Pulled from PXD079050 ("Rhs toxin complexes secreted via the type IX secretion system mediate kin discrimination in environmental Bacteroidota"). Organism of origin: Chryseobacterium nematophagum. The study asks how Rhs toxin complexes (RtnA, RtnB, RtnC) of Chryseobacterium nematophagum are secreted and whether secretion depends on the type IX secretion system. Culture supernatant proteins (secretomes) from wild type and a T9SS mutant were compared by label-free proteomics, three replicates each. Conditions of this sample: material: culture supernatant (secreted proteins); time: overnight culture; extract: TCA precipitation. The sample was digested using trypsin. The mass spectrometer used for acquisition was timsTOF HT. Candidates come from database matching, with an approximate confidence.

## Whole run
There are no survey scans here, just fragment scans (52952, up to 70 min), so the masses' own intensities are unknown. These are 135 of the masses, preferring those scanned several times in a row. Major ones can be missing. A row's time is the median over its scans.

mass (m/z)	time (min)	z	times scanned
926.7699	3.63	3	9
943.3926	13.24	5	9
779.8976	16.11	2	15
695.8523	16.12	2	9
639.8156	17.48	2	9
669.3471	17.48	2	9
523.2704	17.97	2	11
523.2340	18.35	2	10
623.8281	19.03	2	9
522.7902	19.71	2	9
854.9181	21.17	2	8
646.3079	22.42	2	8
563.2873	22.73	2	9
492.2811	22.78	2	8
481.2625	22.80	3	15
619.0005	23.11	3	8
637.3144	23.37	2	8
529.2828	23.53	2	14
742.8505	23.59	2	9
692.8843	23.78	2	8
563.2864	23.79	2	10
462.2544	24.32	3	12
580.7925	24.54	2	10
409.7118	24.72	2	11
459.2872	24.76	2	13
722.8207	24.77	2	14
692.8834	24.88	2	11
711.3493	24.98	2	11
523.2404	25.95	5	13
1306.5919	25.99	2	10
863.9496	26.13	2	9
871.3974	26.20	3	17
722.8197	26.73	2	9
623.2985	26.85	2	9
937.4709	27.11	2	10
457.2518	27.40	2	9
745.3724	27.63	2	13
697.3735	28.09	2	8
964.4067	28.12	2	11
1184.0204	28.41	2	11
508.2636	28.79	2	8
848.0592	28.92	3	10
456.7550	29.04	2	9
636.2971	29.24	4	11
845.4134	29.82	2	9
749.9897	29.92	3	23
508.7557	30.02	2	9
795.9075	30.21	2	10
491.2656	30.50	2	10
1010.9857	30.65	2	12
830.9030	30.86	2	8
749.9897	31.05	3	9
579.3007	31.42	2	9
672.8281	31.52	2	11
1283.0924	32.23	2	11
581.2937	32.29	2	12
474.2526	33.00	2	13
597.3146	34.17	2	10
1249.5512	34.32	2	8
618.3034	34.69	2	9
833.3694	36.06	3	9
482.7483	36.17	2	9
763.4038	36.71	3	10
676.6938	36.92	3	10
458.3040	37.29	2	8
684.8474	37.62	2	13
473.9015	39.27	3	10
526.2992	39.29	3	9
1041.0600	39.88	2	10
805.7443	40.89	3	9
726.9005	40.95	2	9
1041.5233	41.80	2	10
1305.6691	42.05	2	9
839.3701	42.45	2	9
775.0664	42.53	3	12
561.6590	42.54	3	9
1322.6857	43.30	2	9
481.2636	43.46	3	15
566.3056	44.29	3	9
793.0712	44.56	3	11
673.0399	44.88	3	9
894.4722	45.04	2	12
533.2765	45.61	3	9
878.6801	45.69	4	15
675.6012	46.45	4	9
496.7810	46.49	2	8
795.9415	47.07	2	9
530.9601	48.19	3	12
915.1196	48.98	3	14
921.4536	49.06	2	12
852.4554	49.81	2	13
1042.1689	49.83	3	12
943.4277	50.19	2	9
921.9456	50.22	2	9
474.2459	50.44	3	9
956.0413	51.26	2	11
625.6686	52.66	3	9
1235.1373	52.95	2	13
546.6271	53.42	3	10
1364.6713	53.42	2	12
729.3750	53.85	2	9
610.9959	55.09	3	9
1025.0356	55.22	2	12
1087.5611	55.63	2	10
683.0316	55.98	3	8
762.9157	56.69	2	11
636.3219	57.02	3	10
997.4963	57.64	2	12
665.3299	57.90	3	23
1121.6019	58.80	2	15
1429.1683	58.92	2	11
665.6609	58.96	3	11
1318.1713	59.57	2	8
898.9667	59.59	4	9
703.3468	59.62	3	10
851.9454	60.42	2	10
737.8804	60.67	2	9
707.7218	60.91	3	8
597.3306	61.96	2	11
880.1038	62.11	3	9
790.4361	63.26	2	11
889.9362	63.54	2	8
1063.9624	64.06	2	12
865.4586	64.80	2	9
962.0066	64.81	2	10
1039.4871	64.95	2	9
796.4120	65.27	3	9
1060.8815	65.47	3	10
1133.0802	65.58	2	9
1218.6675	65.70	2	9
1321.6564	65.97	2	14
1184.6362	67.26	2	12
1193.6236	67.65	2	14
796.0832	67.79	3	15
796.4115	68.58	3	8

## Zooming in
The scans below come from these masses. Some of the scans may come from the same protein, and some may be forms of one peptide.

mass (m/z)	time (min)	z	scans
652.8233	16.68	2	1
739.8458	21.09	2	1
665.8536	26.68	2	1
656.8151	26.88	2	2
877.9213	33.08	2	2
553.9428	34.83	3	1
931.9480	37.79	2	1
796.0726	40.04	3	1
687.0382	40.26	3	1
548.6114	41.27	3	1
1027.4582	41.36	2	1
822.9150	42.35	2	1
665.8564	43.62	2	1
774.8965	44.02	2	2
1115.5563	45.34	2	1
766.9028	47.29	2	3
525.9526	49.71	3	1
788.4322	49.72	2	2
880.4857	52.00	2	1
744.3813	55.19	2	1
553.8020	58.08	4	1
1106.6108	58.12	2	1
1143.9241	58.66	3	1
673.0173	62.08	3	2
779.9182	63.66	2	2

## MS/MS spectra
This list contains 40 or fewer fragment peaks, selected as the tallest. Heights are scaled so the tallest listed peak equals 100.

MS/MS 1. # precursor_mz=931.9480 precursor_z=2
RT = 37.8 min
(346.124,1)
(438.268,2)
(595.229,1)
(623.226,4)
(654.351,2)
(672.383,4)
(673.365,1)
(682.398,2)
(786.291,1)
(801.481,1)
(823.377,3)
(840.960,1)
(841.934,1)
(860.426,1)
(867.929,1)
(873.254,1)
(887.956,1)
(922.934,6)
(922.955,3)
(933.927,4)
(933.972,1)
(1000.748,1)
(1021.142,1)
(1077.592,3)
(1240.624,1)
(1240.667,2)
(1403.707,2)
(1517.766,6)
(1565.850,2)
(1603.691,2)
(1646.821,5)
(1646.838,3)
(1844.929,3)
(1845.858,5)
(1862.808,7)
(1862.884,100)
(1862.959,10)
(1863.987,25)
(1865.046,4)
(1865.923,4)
Match: ESENYYFEKDGLQLK [90%]
Protein: methylmalonyl-CoA mutase (D1631_04210, A0A3M7TDW9)
Annotated peaks:
- y7, 801.481
- y9, 1077.592
- y10, 1240.667
- y11, 1403.707
- y12, 1517.766
- y13, 1646.821
- b3, 346.124
- b5, 623.226
- b6, 786.291
- b13, 1603.691
- prec-H2O++, 922.934
- prec, 1862.884

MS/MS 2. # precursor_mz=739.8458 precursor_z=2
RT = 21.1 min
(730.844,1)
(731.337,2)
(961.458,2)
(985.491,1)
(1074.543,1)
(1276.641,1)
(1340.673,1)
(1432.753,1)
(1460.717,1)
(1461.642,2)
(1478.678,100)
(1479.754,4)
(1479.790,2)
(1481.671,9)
Match: no reliable match

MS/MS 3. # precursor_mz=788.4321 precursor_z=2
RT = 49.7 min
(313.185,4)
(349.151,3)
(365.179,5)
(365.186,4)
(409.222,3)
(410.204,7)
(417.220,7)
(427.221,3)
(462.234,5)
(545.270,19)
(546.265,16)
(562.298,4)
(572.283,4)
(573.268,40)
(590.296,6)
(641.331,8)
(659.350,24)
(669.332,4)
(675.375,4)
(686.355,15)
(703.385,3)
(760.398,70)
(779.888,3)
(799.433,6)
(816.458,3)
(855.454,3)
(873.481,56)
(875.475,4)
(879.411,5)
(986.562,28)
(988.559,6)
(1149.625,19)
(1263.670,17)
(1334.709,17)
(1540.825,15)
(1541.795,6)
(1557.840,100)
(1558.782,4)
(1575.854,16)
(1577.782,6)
Match: QLANYLLTLEQNR [99%]
Protein: M13 family peptidase (D1632_14280, A0A3M7LC85)
Annotated peaks:
- y3, 417.220
- y4, 546.265
- y5, 659.350
- y6, 760.398
- y7, 873.481
- y8, 986.562
- y9, 1149.625
- y10, 1263.670
- y11, 1334.709
- b3, 313.185
- b5, 590.296
- b6, 703.385
- b7, 816.458
- y5-H2O, 641.331
- b4-H2O, 409.222
- b4-NH3, 410.204
- b5-H2O, 572.283
- b5-NH3, 573.268
- b6-NH3, 686.355
- b7-NH3, 799.433
- a5, 562.298
- prec, 1575.854
- int(ANY), 349.151
- int(LANY), 462.234

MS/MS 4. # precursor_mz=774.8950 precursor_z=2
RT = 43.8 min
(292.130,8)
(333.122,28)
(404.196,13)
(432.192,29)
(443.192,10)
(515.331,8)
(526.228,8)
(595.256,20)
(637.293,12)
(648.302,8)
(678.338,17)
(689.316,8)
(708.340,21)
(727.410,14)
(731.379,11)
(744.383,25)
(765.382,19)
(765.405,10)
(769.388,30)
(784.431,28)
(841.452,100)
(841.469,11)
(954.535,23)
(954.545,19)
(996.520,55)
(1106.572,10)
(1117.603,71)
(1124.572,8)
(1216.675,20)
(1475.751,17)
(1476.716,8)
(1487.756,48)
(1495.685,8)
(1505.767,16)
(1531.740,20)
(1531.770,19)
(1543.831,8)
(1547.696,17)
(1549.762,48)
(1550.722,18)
Match: M[+15.9949]NAVYLGGPDLGLGR [99%]
Protein: M13 family peptidase (D1632_14280, A0A3M7LC85)
Annotated peaks:
- y5, 515.331
- y7, 727.410
- y8, 784.431
- y9, 841.452
- y10, 954.535
- y11, 1117.603
- y12, 1216.675
- b3, 333.122
- b4, 432.192
- b5, 595.256
- b6, 708.340
- a4, 404.196

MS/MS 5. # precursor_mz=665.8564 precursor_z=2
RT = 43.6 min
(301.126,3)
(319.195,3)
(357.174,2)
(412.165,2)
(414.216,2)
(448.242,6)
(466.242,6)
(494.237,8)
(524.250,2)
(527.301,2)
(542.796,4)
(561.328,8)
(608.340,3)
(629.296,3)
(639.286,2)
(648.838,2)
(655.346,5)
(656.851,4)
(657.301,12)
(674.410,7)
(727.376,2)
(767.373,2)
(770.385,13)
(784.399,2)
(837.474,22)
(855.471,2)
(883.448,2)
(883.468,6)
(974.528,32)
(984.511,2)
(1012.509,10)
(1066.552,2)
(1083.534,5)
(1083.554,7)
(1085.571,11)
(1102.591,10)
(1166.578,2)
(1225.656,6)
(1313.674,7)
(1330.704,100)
Match: DLQHYLLEATK [99%]
Protein: M13 family peptidase (D1632_14280, A0A3M7LC85)
Annotated peaks:
- y3, 319.195
- y4, 448.242
- y5, 561.328
- y6, 674.410
- y7, 837.474
- y8, 974.528
- y9, 1102.591
- y10++, 608.340
- b3, 357.174
- b4, 494.237
- b5, 657.301
- b6, 770.385
- b7, 883.468
- b8, 1012.509
- b9, 1083.554
- y9-NH3, 1085.571
- y9-H2O++, 542.796
- b5-H2O, 639.286
- b10-H2O, 1166.578
- a4, 466.242
- a7, 855.471
- a8, 984.511
- prec-H2O++, 656.851
- prec, 1330.704
- int(HYL), 414.216
- int(HYLL), 527.301

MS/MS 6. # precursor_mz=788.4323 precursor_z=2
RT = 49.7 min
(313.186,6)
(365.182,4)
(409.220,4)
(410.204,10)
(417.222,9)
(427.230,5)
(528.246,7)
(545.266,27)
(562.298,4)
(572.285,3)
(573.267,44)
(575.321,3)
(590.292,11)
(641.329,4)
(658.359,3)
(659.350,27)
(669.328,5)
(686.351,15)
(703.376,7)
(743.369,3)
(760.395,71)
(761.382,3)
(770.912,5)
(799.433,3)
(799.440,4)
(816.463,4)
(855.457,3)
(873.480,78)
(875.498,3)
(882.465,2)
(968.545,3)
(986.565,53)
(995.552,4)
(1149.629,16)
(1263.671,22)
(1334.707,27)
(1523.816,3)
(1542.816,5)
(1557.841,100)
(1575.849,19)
Same precursor as scan 3 and at about the same time. Recurring here: scan 3's y3, y5, y6, y7, y8, y9, y10 and y11.
Match: QLANYLLTLEQNR [99%]
Protein: M13 family peptidase (D1632_14280, A0A3M7LC85)
Annotated peaks:
- y3, 417.222
- y5, 659.350
- y6, 760.395
- y7, 873.480
- y8, 986.565
- y9, 1149.629
- y9++, 575.321
- y10, 1263.671
- y11, 1334.707
- b3, 313.186
- b4, 427.230
- b5, 590.292
- b6, 703.376
- b7, 816.463
- y6-NH3, 743.369
- y8-H2O, 968.545
- b4-H2O, 409.220
- b4-NH3, 410.204
- b5-H2O, 572.285
- b5-NH3, 573.267
- b6-NH3, 686.351
- b7-NH3, 799.433
- a5, 562.298
- prec, 1575.849

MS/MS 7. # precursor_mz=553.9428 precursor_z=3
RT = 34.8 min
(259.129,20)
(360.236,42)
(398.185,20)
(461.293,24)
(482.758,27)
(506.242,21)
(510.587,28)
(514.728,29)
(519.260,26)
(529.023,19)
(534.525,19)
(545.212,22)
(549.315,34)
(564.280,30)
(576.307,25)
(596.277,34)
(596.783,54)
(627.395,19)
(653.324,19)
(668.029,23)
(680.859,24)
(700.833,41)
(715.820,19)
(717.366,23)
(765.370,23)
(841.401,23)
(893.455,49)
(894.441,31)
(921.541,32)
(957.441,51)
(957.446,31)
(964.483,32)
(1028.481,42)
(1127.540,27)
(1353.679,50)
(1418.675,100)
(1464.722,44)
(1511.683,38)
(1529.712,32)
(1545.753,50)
Match: IQNLYASFM[+15.9949]DTGKR [90%]
Protein: M13 family peptidase (D1632_14280, A0A3M7LC85)
Annotated peaks:
- y3, 360.236
- y5, 576.307
- y8, 957.446
- y9, 1028.481
- y10++, 596.277
- y12, 1418.675
- y9-CH4SO, 964.483
- y10-CH4SO++, 564.280
- y12-H2O++, 700.833
- y13-NH3, 1529.712
- int(QNLY), 519.260

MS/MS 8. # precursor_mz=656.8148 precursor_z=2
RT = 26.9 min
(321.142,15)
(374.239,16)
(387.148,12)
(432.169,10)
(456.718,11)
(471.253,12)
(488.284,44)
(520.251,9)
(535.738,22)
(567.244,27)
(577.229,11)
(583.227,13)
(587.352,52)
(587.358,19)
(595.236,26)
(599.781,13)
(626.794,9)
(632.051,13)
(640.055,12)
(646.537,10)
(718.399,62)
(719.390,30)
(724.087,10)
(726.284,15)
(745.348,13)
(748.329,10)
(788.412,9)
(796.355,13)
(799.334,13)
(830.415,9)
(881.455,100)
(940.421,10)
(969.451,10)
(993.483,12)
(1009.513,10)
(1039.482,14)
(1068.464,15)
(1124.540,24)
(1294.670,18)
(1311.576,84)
Match: STDQYMVNQVK [99%]
Protein: M13 family peptidase (D1632_14280, A0A3M7LC85)
Annotated peaks:
- y3, 374.239
- y4, 488.284
- y5, 587.352
- y7, 881.455
- y8, 1009.513
- y9, 1124.540
- b4, 432.169
- b5, 595.236
- b6, 726.284
- y4-NH3, 471.253
- b5-H2O, 577.229
- a5, 567.244

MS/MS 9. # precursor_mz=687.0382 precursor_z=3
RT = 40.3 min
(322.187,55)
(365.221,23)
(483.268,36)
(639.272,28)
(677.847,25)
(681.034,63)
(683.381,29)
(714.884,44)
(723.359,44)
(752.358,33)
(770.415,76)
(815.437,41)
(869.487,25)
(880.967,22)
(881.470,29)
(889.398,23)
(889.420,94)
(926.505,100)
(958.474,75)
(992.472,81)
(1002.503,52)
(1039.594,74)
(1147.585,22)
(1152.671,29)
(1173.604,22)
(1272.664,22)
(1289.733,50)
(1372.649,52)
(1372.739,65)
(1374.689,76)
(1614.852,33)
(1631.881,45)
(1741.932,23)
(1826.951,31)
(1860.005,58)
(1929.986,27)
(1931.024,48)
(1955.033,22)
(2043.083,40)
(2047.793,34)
Match: QAVENDIHILGVSSLAAGHK [99%]
Protein: methylmalonyl-CoA mutase (D1631_04210, A0A3M7TDW9)
Annotated peaks:
- y5, 483.268
- y7, 683.381
- y8, 770.415
- y9, 869.487
- y10, 926.505
- y11, 1039.594
- y12, 1152.671
- y13, 1289.733
- y16, 1631.881
- y17++, 880.967
- y18, 1860.005
- y19, 1931.024
- y16-NH3, 1614.852
- b6-H2O, 639.272
- b7-H2O, 752.358
- b8-H2O, 889.420
- b9-H2O, 1002.503
- b11-NH3, 1173.604
- b12-NH3, 1272.664
- b16-H2O++, 815.437
- prec-H2O+++, 681.034
- y17++ 13C, 881.470

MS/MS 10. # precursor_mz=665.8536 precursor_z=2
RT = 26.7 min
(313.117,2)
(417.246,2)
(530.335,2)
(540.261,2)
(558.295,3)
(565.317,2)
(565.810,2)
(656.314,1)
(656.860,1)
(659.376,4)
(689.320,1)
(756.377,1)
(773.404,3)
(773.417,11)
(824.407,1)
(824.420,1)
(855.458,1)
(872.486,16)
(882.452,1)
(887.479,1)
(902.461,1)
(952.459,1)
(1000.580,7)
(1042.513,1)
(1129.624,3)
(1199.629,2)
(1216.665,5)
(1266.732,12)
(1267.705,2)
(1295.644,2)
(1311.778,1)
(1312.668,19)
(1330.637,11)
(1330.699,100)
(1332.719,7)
Match: NSEKVNEILER [99%]
Protein: methylmalonyl-CoA mutase (D1631_04210, A0A3M7TDW9)
Annotated peaks:
- y3, 417.246
- y4, 530.335
- y5, 659.376
- y6, 773.417
- y7, 872.486
- y8, 1000.580
- y9, 1129.624
- y9++, 565.317
- y10, 1216.665
- b5, 558.295
- y7-NH3, 855.458
- y10-NH3, 1199.629
- b3-H2O, 313.117
- prec, 1330.699

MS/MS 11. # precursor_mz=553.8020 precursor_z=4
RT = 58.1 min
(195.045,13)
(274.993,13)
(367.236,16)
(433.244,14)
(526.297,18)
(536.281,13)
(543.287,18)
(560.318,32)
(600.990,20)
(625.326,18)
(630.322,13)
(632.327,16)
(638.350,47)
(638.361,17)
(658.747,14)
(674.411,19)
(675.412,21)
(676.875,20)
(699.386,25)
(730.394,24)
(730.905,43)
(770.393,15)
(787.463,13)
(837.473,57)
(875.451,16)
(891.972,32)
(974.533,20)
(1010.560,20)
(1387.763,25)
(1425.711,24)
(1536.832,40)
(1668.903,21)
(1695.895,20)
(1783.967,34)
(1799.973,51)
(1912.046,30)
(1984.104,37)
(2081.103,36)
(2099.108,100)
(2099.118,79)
Against scan 5, the neutral mass is about 881.48 Da heavier. Shared peaks include scan 5's y6, y7 and y8. Shifted by that mass: that scan's y9 to 1984.104 (y17 here).
Match: IDAINNLKDLQHYLLEATK [90%]
Protein: M13 family peptidase (D1632_14280, A0A3M7LC85)
Annotated peaks:
- y6, 674.411
- y7, 837.473
- y8, 974.533
- y15, 1799.973
- y16+++, 638.350
- y17, 1984.104
- y18, 2099.108
- y9-NH3++, 543.287
- y14-NH3, 1668.903
- y15-NH3++, 891.972
- y18-H2O, 2081.103
- b8-NH3++, 433.244

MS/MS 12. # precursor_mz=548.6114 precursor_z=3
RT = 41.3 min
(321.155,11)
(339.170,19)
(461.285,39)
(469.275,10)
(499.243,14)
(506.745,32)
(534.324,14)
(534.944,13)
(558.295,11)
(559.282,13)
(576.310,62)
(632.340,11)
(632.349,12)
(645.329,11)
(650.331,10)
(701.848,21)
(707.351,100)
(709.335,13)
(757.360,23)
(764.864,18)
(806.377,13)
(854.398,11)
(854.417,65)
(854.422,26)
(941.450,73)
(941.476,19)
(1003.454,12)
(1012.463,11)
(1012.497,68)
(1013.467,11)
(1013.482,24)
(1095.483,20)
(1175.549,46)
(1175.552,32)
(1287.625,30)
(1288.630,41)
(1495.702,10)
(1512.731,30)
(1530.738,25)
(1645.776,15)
Compared with scan 7, this peptide measures about 15.99 Da lighter. Shared peaks include scan 7's y5. Shifted by that mass: scan 7's y8 to 941.450, y9 to 1012.497.
Match: IQNLYASFMDTGKR [99%]
Protein: M13 family peptidase (D1632_14280, A0A3M7LC85)
Annotated peaks:
- y4, 461.285
- y5, 576.310
- y6, 707.351
- y7, 854.417
- y8, 941.450
- y9, 1012.497
- y9++, 506.745
- y10, 1175.552
- y11, 1288.630
- y12++, 701.848
- y13, 1530.738
- b4, 469.275
- b5, 632.340
- y5-H2O, 558.295
- y5-NH3, 559.282
- y13-H2O, 1512.731
- y13-NH3++, 757.360
- b3-NH3, 339.170

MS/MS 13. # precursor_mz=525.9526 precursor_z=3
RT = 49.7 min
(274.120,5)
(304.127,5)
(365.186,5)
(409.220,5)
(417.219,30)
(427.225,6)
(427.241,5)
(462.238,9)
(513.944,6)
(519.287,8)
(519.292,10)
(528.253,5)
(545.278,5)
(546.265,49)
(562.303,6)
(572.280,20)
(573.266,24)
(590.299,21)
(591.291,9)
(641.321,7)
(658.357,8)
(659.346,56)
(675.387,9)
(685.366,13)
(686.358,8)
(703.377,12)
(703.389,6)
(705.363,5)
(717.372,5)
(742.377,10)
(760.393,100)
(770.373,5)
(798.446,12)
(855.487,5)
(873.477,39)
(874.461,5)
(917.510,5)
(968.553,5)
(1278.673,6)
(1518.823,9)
Same neutral mass as scan 3, in a different charge state and at about the same time. The peaks in common include that scan's b5, b6, y3, y4, y5, y6 and y7.
Match: QLANYLLTLEQNR [99%]
Protein: M13 family peptidase (D1632_14280, A0A3M7LC85)
Annotated peaks:
- y3, 417.219
- y4, 546.265
- y5, 659.346
- y6, 760.393
- y7, 873.477
- b4, 427.225
- b5, 590.299
- b6, 703.377
- b8, 917.510
- y4-H2O, 528.253
- y6-H2O, 742.377
- y8-H2O, 968.553
- b4-H2O, 409.220
- b5-H2O, 572.280
- b5-NH3, 573.266
- b6-H2O, 685.366
- b6-NH3, 686.358
- b7-H2O, 798.446

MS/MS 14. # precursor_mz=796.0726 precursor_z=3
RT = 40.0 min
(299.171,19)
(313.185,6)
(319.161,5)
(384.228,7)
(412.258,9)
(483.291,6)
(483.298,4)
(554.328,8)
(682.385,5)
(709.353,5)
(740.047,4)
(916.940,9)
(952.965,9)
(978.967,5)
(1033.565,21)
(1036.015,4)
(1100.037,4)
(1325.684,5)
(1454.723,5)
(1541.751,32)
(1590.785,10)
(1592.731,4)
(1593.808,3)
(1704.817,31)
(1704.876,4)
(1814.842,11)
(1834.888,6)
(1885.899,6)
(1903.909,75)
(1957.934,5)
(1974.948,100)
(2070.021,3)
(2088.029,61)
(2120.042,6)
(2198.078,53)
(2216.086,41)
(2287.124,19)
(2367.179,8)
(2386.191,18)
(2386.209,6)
Match: VAQLAAQYSEYEPVKGSFVN[+0.9840]GK [95%]
Protein: M13 family peptidase (D1632_14280, A0A3M7LC85)
Annotated peaks:
- y3, 319.161
- y7, 709.353
- y10, 1033.565
- y12, 1325.684
- y13, 1454.723
- y14, 1541.751
- y15, 1704.817
- y16++, 916.940
- y17, 1903.909
- y18, 1974.948
- y19, 2088.029
- y20, 2216.086
- y21, 2287.124
- b3, 299.171
- b4, 412.258
- b5, 483.291
- b6, 554.328
- b7, 682.385
- y16-H2O, 1814.842
- y17-H2O, 1885.899
- y18-NH3, 1957.934
- y18-H2O++, 978.967
- y19-H2O, 2070.021
- y19-NH3++, 1036.015
- y20-H2O, 2198.078
- y20-NH3++, 1100.037
- prec, 2386.191
- int(AQL), 313.185

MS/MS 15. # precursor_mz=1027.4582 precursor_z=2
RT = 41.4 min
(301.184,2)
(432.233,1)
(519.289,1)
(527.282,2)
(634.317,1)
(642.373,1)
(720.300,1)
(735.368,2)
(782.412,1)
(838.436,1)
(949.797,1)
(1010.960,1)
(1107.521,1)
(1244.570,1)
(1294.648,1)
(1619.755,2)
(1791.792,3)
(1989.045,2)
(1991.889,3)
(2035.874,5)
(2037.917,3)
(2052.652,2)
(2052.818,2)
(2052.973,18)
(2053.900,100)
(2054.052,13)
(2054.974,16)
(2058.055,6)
Match: FDGDGNLNNWWTDTDRK [90%]
Protein: M13 family peptidase (D1632_14280, A0A3M7LC85)
Annotated peaks:
- y4, 519.289
- y5, 634.317
- y6, 735.368
- y8, 1107.521
- y13, 1619.755
- y15, 1791.792
- prec, 2053.900

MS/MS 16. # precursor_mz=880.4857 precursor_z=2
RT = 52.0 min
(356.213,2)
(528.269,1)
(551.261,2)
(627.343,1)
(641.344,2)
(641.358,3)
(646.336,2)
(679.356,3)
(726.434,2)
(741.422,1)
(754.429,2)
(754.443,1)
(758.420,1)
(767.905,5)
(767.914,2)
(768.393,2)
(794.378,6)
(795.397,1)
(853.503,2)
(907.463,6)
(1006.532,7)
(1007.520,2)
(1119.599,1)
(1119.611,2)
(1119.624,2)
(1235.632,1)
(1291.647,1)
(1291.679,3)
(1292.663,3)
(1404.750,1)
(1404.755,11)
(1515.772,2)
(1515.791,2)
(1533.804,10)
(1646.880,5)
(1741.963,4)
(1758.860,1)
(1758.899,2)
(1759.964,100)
Match: LIEIGDLVIDKDNFR [99%]
Protein: Phosphate regulon transcriptional regulatory protein PhoB (D1631_07740, A0A3M7TE88)
Annotated peaks:
- y4, 551.261
- y5, 679.356
- y6, 794.378
- y7, 907.463
- y8, 1006.532
- y9, 1119.611
- y11, 1291.679
- y11++, 646.336
- y12, 1404.750
- y13, 1533.804
- y14, 1646.880
- b3, 356.213
- b6, 641.344
- b7, 754.429
- b8, 853.503
- y13-H2O, 1515.772
- prec, 1759.964

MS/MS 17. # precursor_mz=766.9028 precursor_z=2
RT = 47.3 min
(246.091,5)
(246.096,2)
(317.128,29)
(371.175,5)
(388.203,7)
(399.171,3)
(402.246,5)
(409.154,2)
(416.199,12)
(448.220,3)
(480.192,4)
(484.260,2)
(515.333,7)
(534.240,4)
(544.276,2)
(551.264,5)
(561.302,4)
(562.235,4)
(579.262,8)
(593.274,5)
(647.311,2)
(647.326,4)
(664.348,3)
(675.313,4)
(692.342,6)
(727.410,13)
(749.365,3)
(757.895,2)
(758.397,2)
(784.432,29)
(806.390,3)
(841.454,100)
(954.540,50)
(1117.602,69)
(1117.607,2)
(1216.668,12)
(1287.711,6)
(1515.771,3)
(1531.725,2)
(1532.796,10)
Compared with scan 4, this peptide measures about 15.98 Da lighter. Shared peaks include scan 4's y5, y7, y8, y9, y10, y11 and y12. Moved by the same mass: scan 4's b4 to 416.199, b5 to 579.262, b6 to 692.342.
Match: MNAVYLGGPDLGLGR [99%]
Protein: M13 family peptidase (D1632_14280, A0A3M7LC85)
Annotated peaks:
- y4, 402.246
- y5, 515.333
- y7, 727.410
- y8, 784.432
- y9, 841.454
- y10, 954.540
- y11, 1117.602
- y12, 1216.668
- y13, 1287.711
- b2, 246.091
- b3, 317.128
- b4, 416.199
- b5, 579.262
- b6, 692.342
- b7, 749.365
- b8, 806.390
- b4-NH3, 399.171
- b5-NH3, 562.235
- b6-NH3, 675.313
- a4, 388.203
- a5, 551.264
- a6, 664.348
- prec-H2O++, 757.895
- prec, 1532.796
- int(NAVY), 448.220
- prec-H2O++ 13C, 758.397

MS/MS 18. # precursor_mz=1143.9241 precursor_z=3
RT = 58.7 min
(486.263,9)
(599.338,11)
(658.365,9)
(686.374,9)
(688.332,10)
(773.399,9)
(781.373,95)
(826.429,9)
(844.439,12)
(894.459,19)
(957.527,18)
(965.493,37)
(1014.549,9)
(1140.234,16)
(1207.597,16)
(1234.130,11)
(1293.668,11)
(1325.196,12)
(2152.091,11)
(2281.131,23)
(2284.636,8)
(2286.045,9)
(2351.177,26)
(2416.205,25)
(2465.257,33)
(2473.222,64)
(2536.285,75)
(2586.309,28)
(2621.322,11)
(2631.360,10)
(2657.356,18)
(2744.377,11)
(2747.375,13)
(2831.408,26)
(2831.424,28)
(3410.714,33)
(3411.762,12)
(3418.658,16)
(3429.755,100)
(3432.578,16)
Match: TAIEALSSALGGTQSLHTNALDEAIALPTDYSAK [90%]
Protein: methylmalonyl-CoA mutase (D1631_04210, A0A3M7TDW9)
Annotated peaks:
- y7, 781.373
- y8, 894.459
- y9, 965.493
- y23, 2416.205
- y24, 2473.222
- y25, 2586.309
- y25++, 1293.668
- y26, 2657.356
- y27, 2744.377
- y28, 2831.408
- b6, 599.338
- b7, 686.374
- b8, 773.399
- b9, 844.439
- b10, 957.527
- b11, 1014.549
- b22, 2152.091
- b23, 2281.131
- b25, 2465.257
- b26, 2536.285
- b27++, 1325.196
- b9-H2O, 826.429
- b27-H2O, 2631.360
- prec, 3429.755

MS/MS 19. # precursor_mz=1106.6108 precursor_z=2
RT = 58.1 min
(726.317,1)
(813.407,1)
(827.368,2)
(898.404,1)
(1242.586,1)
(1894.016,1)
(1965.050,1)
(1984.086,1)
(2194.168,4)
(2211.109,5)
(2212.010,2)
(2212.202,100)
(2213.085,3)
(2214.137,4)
Compared with scan 5, this peptide measures about 881.51 Da heavier. Moved by the same mass: scan 5's b8 to 1894.016 (b16 here), b9 to 1965.050 (b17 here), y9 to 1984.086 (y17 here).
Match: IDAINNLKDLQHYLLEATK [60%]
Protein: M13 family peptidase (D1632_14280, A0A3M7LC85), if the peptide is right
Annotated peaks:
- y17, 1984.086
- b16, 1894.016
- b17, 1965.050
- prec, 2212.202

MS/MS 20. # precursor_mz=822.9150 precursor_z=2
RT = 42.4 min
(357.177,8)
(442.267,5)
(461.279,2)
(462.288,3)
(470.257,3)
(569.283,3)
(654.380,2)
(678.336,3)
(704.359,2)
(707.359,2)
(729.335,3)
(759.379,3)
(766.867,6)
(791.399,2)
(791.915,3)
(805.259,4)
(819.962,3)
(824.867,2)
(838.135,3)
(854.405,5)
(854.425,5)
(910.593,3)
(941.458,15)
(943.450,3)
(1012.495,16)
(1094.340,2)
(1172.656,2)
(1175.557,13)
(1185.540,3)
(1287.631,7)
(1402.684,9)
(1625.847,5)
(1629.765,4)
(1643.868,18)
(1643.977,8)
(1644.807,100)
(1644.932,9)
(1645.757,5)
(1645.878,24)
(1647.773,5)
Relative to scan 12, this peptide measures about 1.00 Da heavier. Recurring here: that scan's y4, y6, y7, y8, y9 and y10.
Match: IQ[+0.9840]NLYASFMDTGKR [95%]
Protein: M13 family peptidase (D1632_14280, A0A3M7LC85)
Annotated peaks:
- y4, 461.279
- y6, 707.359
- y7, 854.425
- y8, 941.458
- y9, 1012.495
- y10, 1175.557
- y12, 1402.684
- b3, 357.177
- b4, 470.257
- b6, 704.359
- b7, 791.399
- a4, 442.267
- prec, 1644.807

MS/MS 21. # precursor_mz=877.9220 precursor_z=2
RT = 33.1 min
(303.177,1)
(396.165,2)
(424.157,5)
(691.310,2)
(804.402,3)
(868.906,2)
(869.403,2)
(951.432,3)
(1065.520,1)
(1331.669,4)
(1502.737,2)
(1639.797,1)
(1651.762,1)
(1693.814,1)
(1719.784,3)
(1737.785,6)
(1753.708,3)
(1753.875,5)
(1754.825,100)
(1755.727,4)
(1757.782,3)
Match: DHGNPGLISGFNQDQR [90%]
Protein: M13 family peptidase (D1632_14280, A0A3M7LC85)
Annotated peaks:
- y2, 303.177
- y8, 951.432
- y12, 1331.669
- y14, 1502.737
- y15, 1639.797
- b4, 424.157
- b7, 691.310
- b8, 804.402
- a4, 396.165
- prec-H2O++, 868.906
- prec-NH3++, 869.403
- prec, 1754.825

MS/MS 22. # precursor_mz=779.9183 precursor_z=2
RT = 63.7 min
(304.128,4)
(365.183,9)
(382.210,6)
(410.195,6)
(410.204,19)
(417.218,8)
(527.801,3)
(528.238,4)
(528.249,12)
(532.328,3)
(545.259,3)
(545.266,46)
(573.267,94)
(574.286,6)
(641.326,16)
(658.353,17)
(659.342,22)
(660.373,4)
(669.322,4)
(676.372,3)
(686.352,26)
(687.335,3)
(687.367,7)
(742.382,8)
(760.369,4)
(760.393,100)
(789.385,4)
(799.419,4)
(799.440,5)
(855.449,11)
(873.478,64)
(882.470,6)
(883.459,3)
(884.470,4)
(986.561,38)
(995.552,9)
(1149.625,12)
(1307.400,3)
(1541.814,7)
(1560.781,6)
Against scan 13, this peptide measures about 17.01 Da lighter. Recurring here: scan 13's y3, y5, y6 and y7. Shifted by that mass: scan 13's b4 to 410.204, b6 to 686.352.
Match: [-17.0265]-QLANYLLTLEQNR [99%]
Protein: M13 family peptidase (D1632_14280, A0A3M7LC85)
Annotated peaks:
- y3, 417.218
- y5, 659.342
- y6, 760.393
- y7, 873.478
- y8, 986.561
- y9, 1149.625
- b4, 410.204
- b5, 573.267
- b6, 686.352
- b7, 799.440
- y4-H2O, 528.249
- y6-H2O, 742.382
- b6-NH3, 669.322
- b8-H2O, 882.470
- b8-NH3, 883.459
- b9-H2O, 995.552
- a4, 382.210
- a6, 658.353

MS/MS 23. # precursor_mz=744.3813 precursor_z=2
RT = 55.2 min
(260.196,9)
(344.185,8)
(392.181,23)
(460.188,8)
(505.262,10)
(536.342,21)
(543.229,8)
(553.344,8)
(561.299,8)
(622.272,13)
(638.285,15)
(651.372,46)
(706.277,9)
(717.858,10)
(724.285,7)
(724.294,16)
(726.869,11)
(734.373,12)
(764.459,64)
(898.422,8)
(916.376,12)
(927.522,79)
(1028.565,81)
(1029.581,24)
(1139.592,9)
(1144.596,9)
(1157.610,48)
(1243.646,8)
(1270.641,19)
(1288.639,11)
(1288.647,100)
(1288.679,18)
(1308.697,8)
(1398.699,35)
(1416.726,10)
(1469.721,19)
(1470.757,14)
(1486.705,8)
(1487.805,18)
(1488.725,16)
Match: AQMETYIDYILK [99%]
Protein: M13 family peptidase (D1632_14280, A0A3M7LC85)
Annotated peaks:
- y2, 260.196
- y4, 536.342
- y5, 651.372
- y6, 764.459
- y7, 927.522
- y8, 1028.565
- y9, 1157.610
- y10, 1288.647
- y11, 1416.726
- b4, 460.188
- b6, 724.294
- y9-H2O, 1139.592
- y10-H2O, 1270.641
- y11-H2O, 1398.699
- b5-H2O, 543.229
- b6-H2O, 706.277
- int(YID), 392.181

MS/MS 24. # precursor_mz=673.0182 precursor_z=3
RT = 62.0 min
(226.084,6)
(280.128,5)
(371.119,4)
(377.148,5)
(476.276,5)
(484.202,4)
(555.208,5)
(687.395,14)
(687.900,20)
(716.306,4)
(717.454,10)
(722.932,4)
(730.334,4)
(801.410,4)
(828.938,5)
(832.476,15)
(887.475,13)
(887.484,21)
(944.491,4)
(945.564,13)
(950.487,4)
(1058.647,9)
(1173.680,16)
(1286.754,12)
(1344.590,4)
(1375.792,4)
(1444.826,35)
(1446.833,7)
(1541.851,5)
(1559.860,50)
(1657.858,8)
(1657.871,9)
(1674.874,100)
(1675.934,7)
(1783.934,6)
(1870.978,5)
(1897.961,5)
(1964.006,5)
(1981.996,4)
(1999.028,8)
Match: ENVDDASLDILDKILSEK [99%]
Protein: M13 family peptidase (D1632_14280, A0A3M7LC85)
Annotated peaks:
- y4, 476.276
- y6, 717.454
- y7, 832.476
- y8, 945.564
- y9, 1058.647
- y10, 1173.680
- y11, 1286.754
- y12++, 687.395
- y13, 1444.826
- y14, 1559.860
- y15, 1674.874
- y16++, 887.475
- y17++, 944.491
- y14-H2O, 1541.851
- y15-NH3, 1657.858
- y15-H2O++, 828.938
- y17-NH3, 1870.978
- b2-H2O, 226.084
- b5-H2O, 555.208
- y12++ 13C, 687.900

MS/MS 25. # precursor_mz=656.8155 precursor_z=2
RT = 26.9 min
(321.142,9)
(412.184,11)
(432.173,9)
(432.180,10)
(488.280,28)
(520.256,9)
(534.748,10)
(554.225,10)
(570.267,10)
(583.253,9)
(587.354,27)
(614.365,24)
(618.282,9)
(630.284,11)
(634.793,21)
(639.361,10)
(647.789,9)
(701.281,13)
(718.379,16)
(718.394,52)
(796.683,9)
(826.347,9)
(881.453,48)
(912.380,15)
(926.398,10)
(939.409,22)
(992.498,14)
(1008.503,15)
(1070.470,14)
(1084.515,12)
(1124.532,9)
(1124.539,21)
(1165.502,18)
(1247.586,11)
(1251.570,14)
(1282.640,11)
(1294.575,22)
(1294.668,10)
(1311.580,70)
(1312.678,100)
Same precursor as scan 8 and at about the same time. Recurring here: that scan's b4, y4, y5, y7 and y9.
Match: STDQYMVNQVK [99%]
Protein: M13 family peptidase (D1632_14280, A0A3M7LC85)
Annotated peaks:
- y4, 488.280
- y5, 587.354
- y6, 718.394
- y7, 881.453
- y9, 1124.539
- b4, 432.173
- y8-NH3, 992.498

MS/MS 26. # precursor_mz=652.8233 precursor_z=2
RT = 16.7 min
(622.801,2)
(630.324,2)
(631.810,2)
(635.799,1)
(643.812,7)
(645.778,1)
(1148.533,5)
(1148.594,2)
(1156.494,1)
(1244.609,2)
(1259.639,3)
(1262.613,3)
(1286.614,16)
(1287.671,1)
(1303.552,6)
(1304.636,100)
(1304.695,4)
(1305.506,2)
Match: FEEEEGRRPR [60%]
Protein: methylmalonyl-CoA mutase (D1631_04210, A0A3M7TDW9), if the peptide is right
Annotated peaks:
- prec-H2O++, 643.812
- prec, 1304.636

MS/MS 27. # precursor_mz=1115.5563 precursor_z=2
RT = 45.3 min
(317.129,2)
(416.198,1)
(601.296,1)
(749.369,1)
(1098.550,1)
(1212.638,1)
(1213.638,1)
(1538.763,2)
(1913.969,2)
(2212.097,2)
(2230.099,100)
Against scan 17, the neutral mass is about 697.31 Da heavier. Recurring here: that scan's b3, b4 and b7. Moved by the same mass: scan 17's y5 to 1212.638 (y10 here), y9 to 1538.763 (y14 here), y12 to 1913.969 (y17 here).
Match: MNAVYLGGPDLGLGRDYYQK [90%]
Protein: M13 family peptidase (D1632_14280, A0A3M7LC85)
Annotated peaks:
- y4, 601.296
- y10, 1212.638
- y14, 1538.763
- y17, 1913.969
- b3, 317.129
- b4, 416.198
- b7, 749.369
- prec, 2230.099
- y10 13C, 1213.638

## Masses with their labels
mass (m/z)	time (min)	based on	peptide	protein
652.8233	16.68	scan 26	FEEEEGRRPR (uncertain)	methylmalonyl-CoA mutase (A0A3M7TDW9), if the peptide is right
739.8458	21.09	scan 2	unknown	-
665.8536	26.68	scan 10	NSEKVNEILER	methylmalonyl-CoA mutase (A0A3M7TDW9)
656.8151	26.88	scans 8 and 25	STDQYMVNQVK	M13 family peptidase (A0A3M7LC85)
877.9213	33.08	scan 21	DHGNPGLISGFNQDQR	M13 family peptidase (A0A3M7LC85)
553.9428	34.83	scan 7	IQNLYASFM[+15.9949]DTGKR	M13 family peptidase (A0A3M7LC85)
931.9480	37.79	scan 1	ESENYYFEKDGLQLK	methylmalonyl-CoA mutase (A0A3M7TDW9)
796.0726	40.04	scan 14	VAQLAAQYSEYEPVKGSFVN[+0.9840]GK	M13 family peptidase (A0A3M7LC85)
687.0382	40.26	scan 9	QAVENDIHILGVSSLAAGHK	methylmalonyl-CoA mutase (A0A3M7TDW9)
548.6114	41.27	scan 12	IQNLYASFMDTGKR	M13 family peptidase (A0A3M7LC85)
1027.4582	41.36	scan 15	FDGDGNLNNWWTDTDRK	M13 family peptidase (A0A3M7LC85)
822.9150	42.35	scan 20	IQ[+0.9840]NLYASFMDTGKR	M13 family peptidase (A0A3M7LC85)
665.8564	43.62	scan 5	DLQHYLLEATK	M13 family peptidase (A0A3M7LC85)
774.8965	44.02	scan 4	M[+15.9949]NAVYLGGPDLGLGR	M13 family peptidase (A0A3M7LC85)
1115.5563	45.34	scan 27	MNAVYLGGPDLGLGRDYYQK	M13 family peptidase (A0A3M7LC85)
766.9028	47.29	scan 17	MNAVYLGGPDLGLGR	M13 family peptidase (A0A3M7LC85)
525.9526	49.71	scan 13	QLANYLLTLEQNR	M13 family peptidase (A0A3M7LC85)
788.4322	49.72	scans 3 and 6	QLANYLLTLEQNR	M13 family peptidase (A0A3M7LC85)
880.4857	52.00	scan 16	LIEIGDLVIDKDNFR	Phosphate regulon transcriptional regulatory protein PhoB (A0A3M7TE88)
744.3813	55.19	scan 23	AQMETYIDYILK	M13 family peptidase (A0A3M7LC85)
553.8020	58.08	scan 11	IDAINNLKDLQHYLLEATK	M13 family peptidase (A0A3M7LC85)
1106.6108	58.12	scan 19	IDAINNLKDLQHYLLEATK (uncertain)	M13 family peptidase (A0A3M7LC85), if the peptide is right
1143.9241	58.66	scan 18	TAIEALSSALGGTQSLHTNALDEAIALPTDYSAK	methylmalonyl-CoA mutase (A0A3M7TDW9)
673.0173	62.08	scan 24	ENVDDASLDILDKILSEK	M13 family peptidase (A0A3M7LC85)
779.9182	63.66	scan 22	[-17.0265]-QLANYLLTLEQNR	M13 family peptidase (A0A3M7LC85)

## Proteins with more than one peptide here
- Scans 1, 9, 10 and 18: 4 peptides of methylmalonyl-CoA mutase (D1631_04210, A0A3M7TDW9). These scans cover residues 18-32, 333-366, 490-500 and 624-643 of its 705 residues. Scan 26 may belong here too.
- Scans 3, 4, 5, 6, 7, 8, 11, 12, 13, 14, 15, 17, 20, 21, 22, 23, 24, 25 and 27: 12 peptides of M13 family peptidase (D1632_14280, A0A3M7LC85). These scans cover residues 95-112, 122-135, 150-168, 188-207, 248-260, 392-403, 547-563, 569-590, 616-631 and 644-654 of its 698 residues. Scan 19 may belong here too.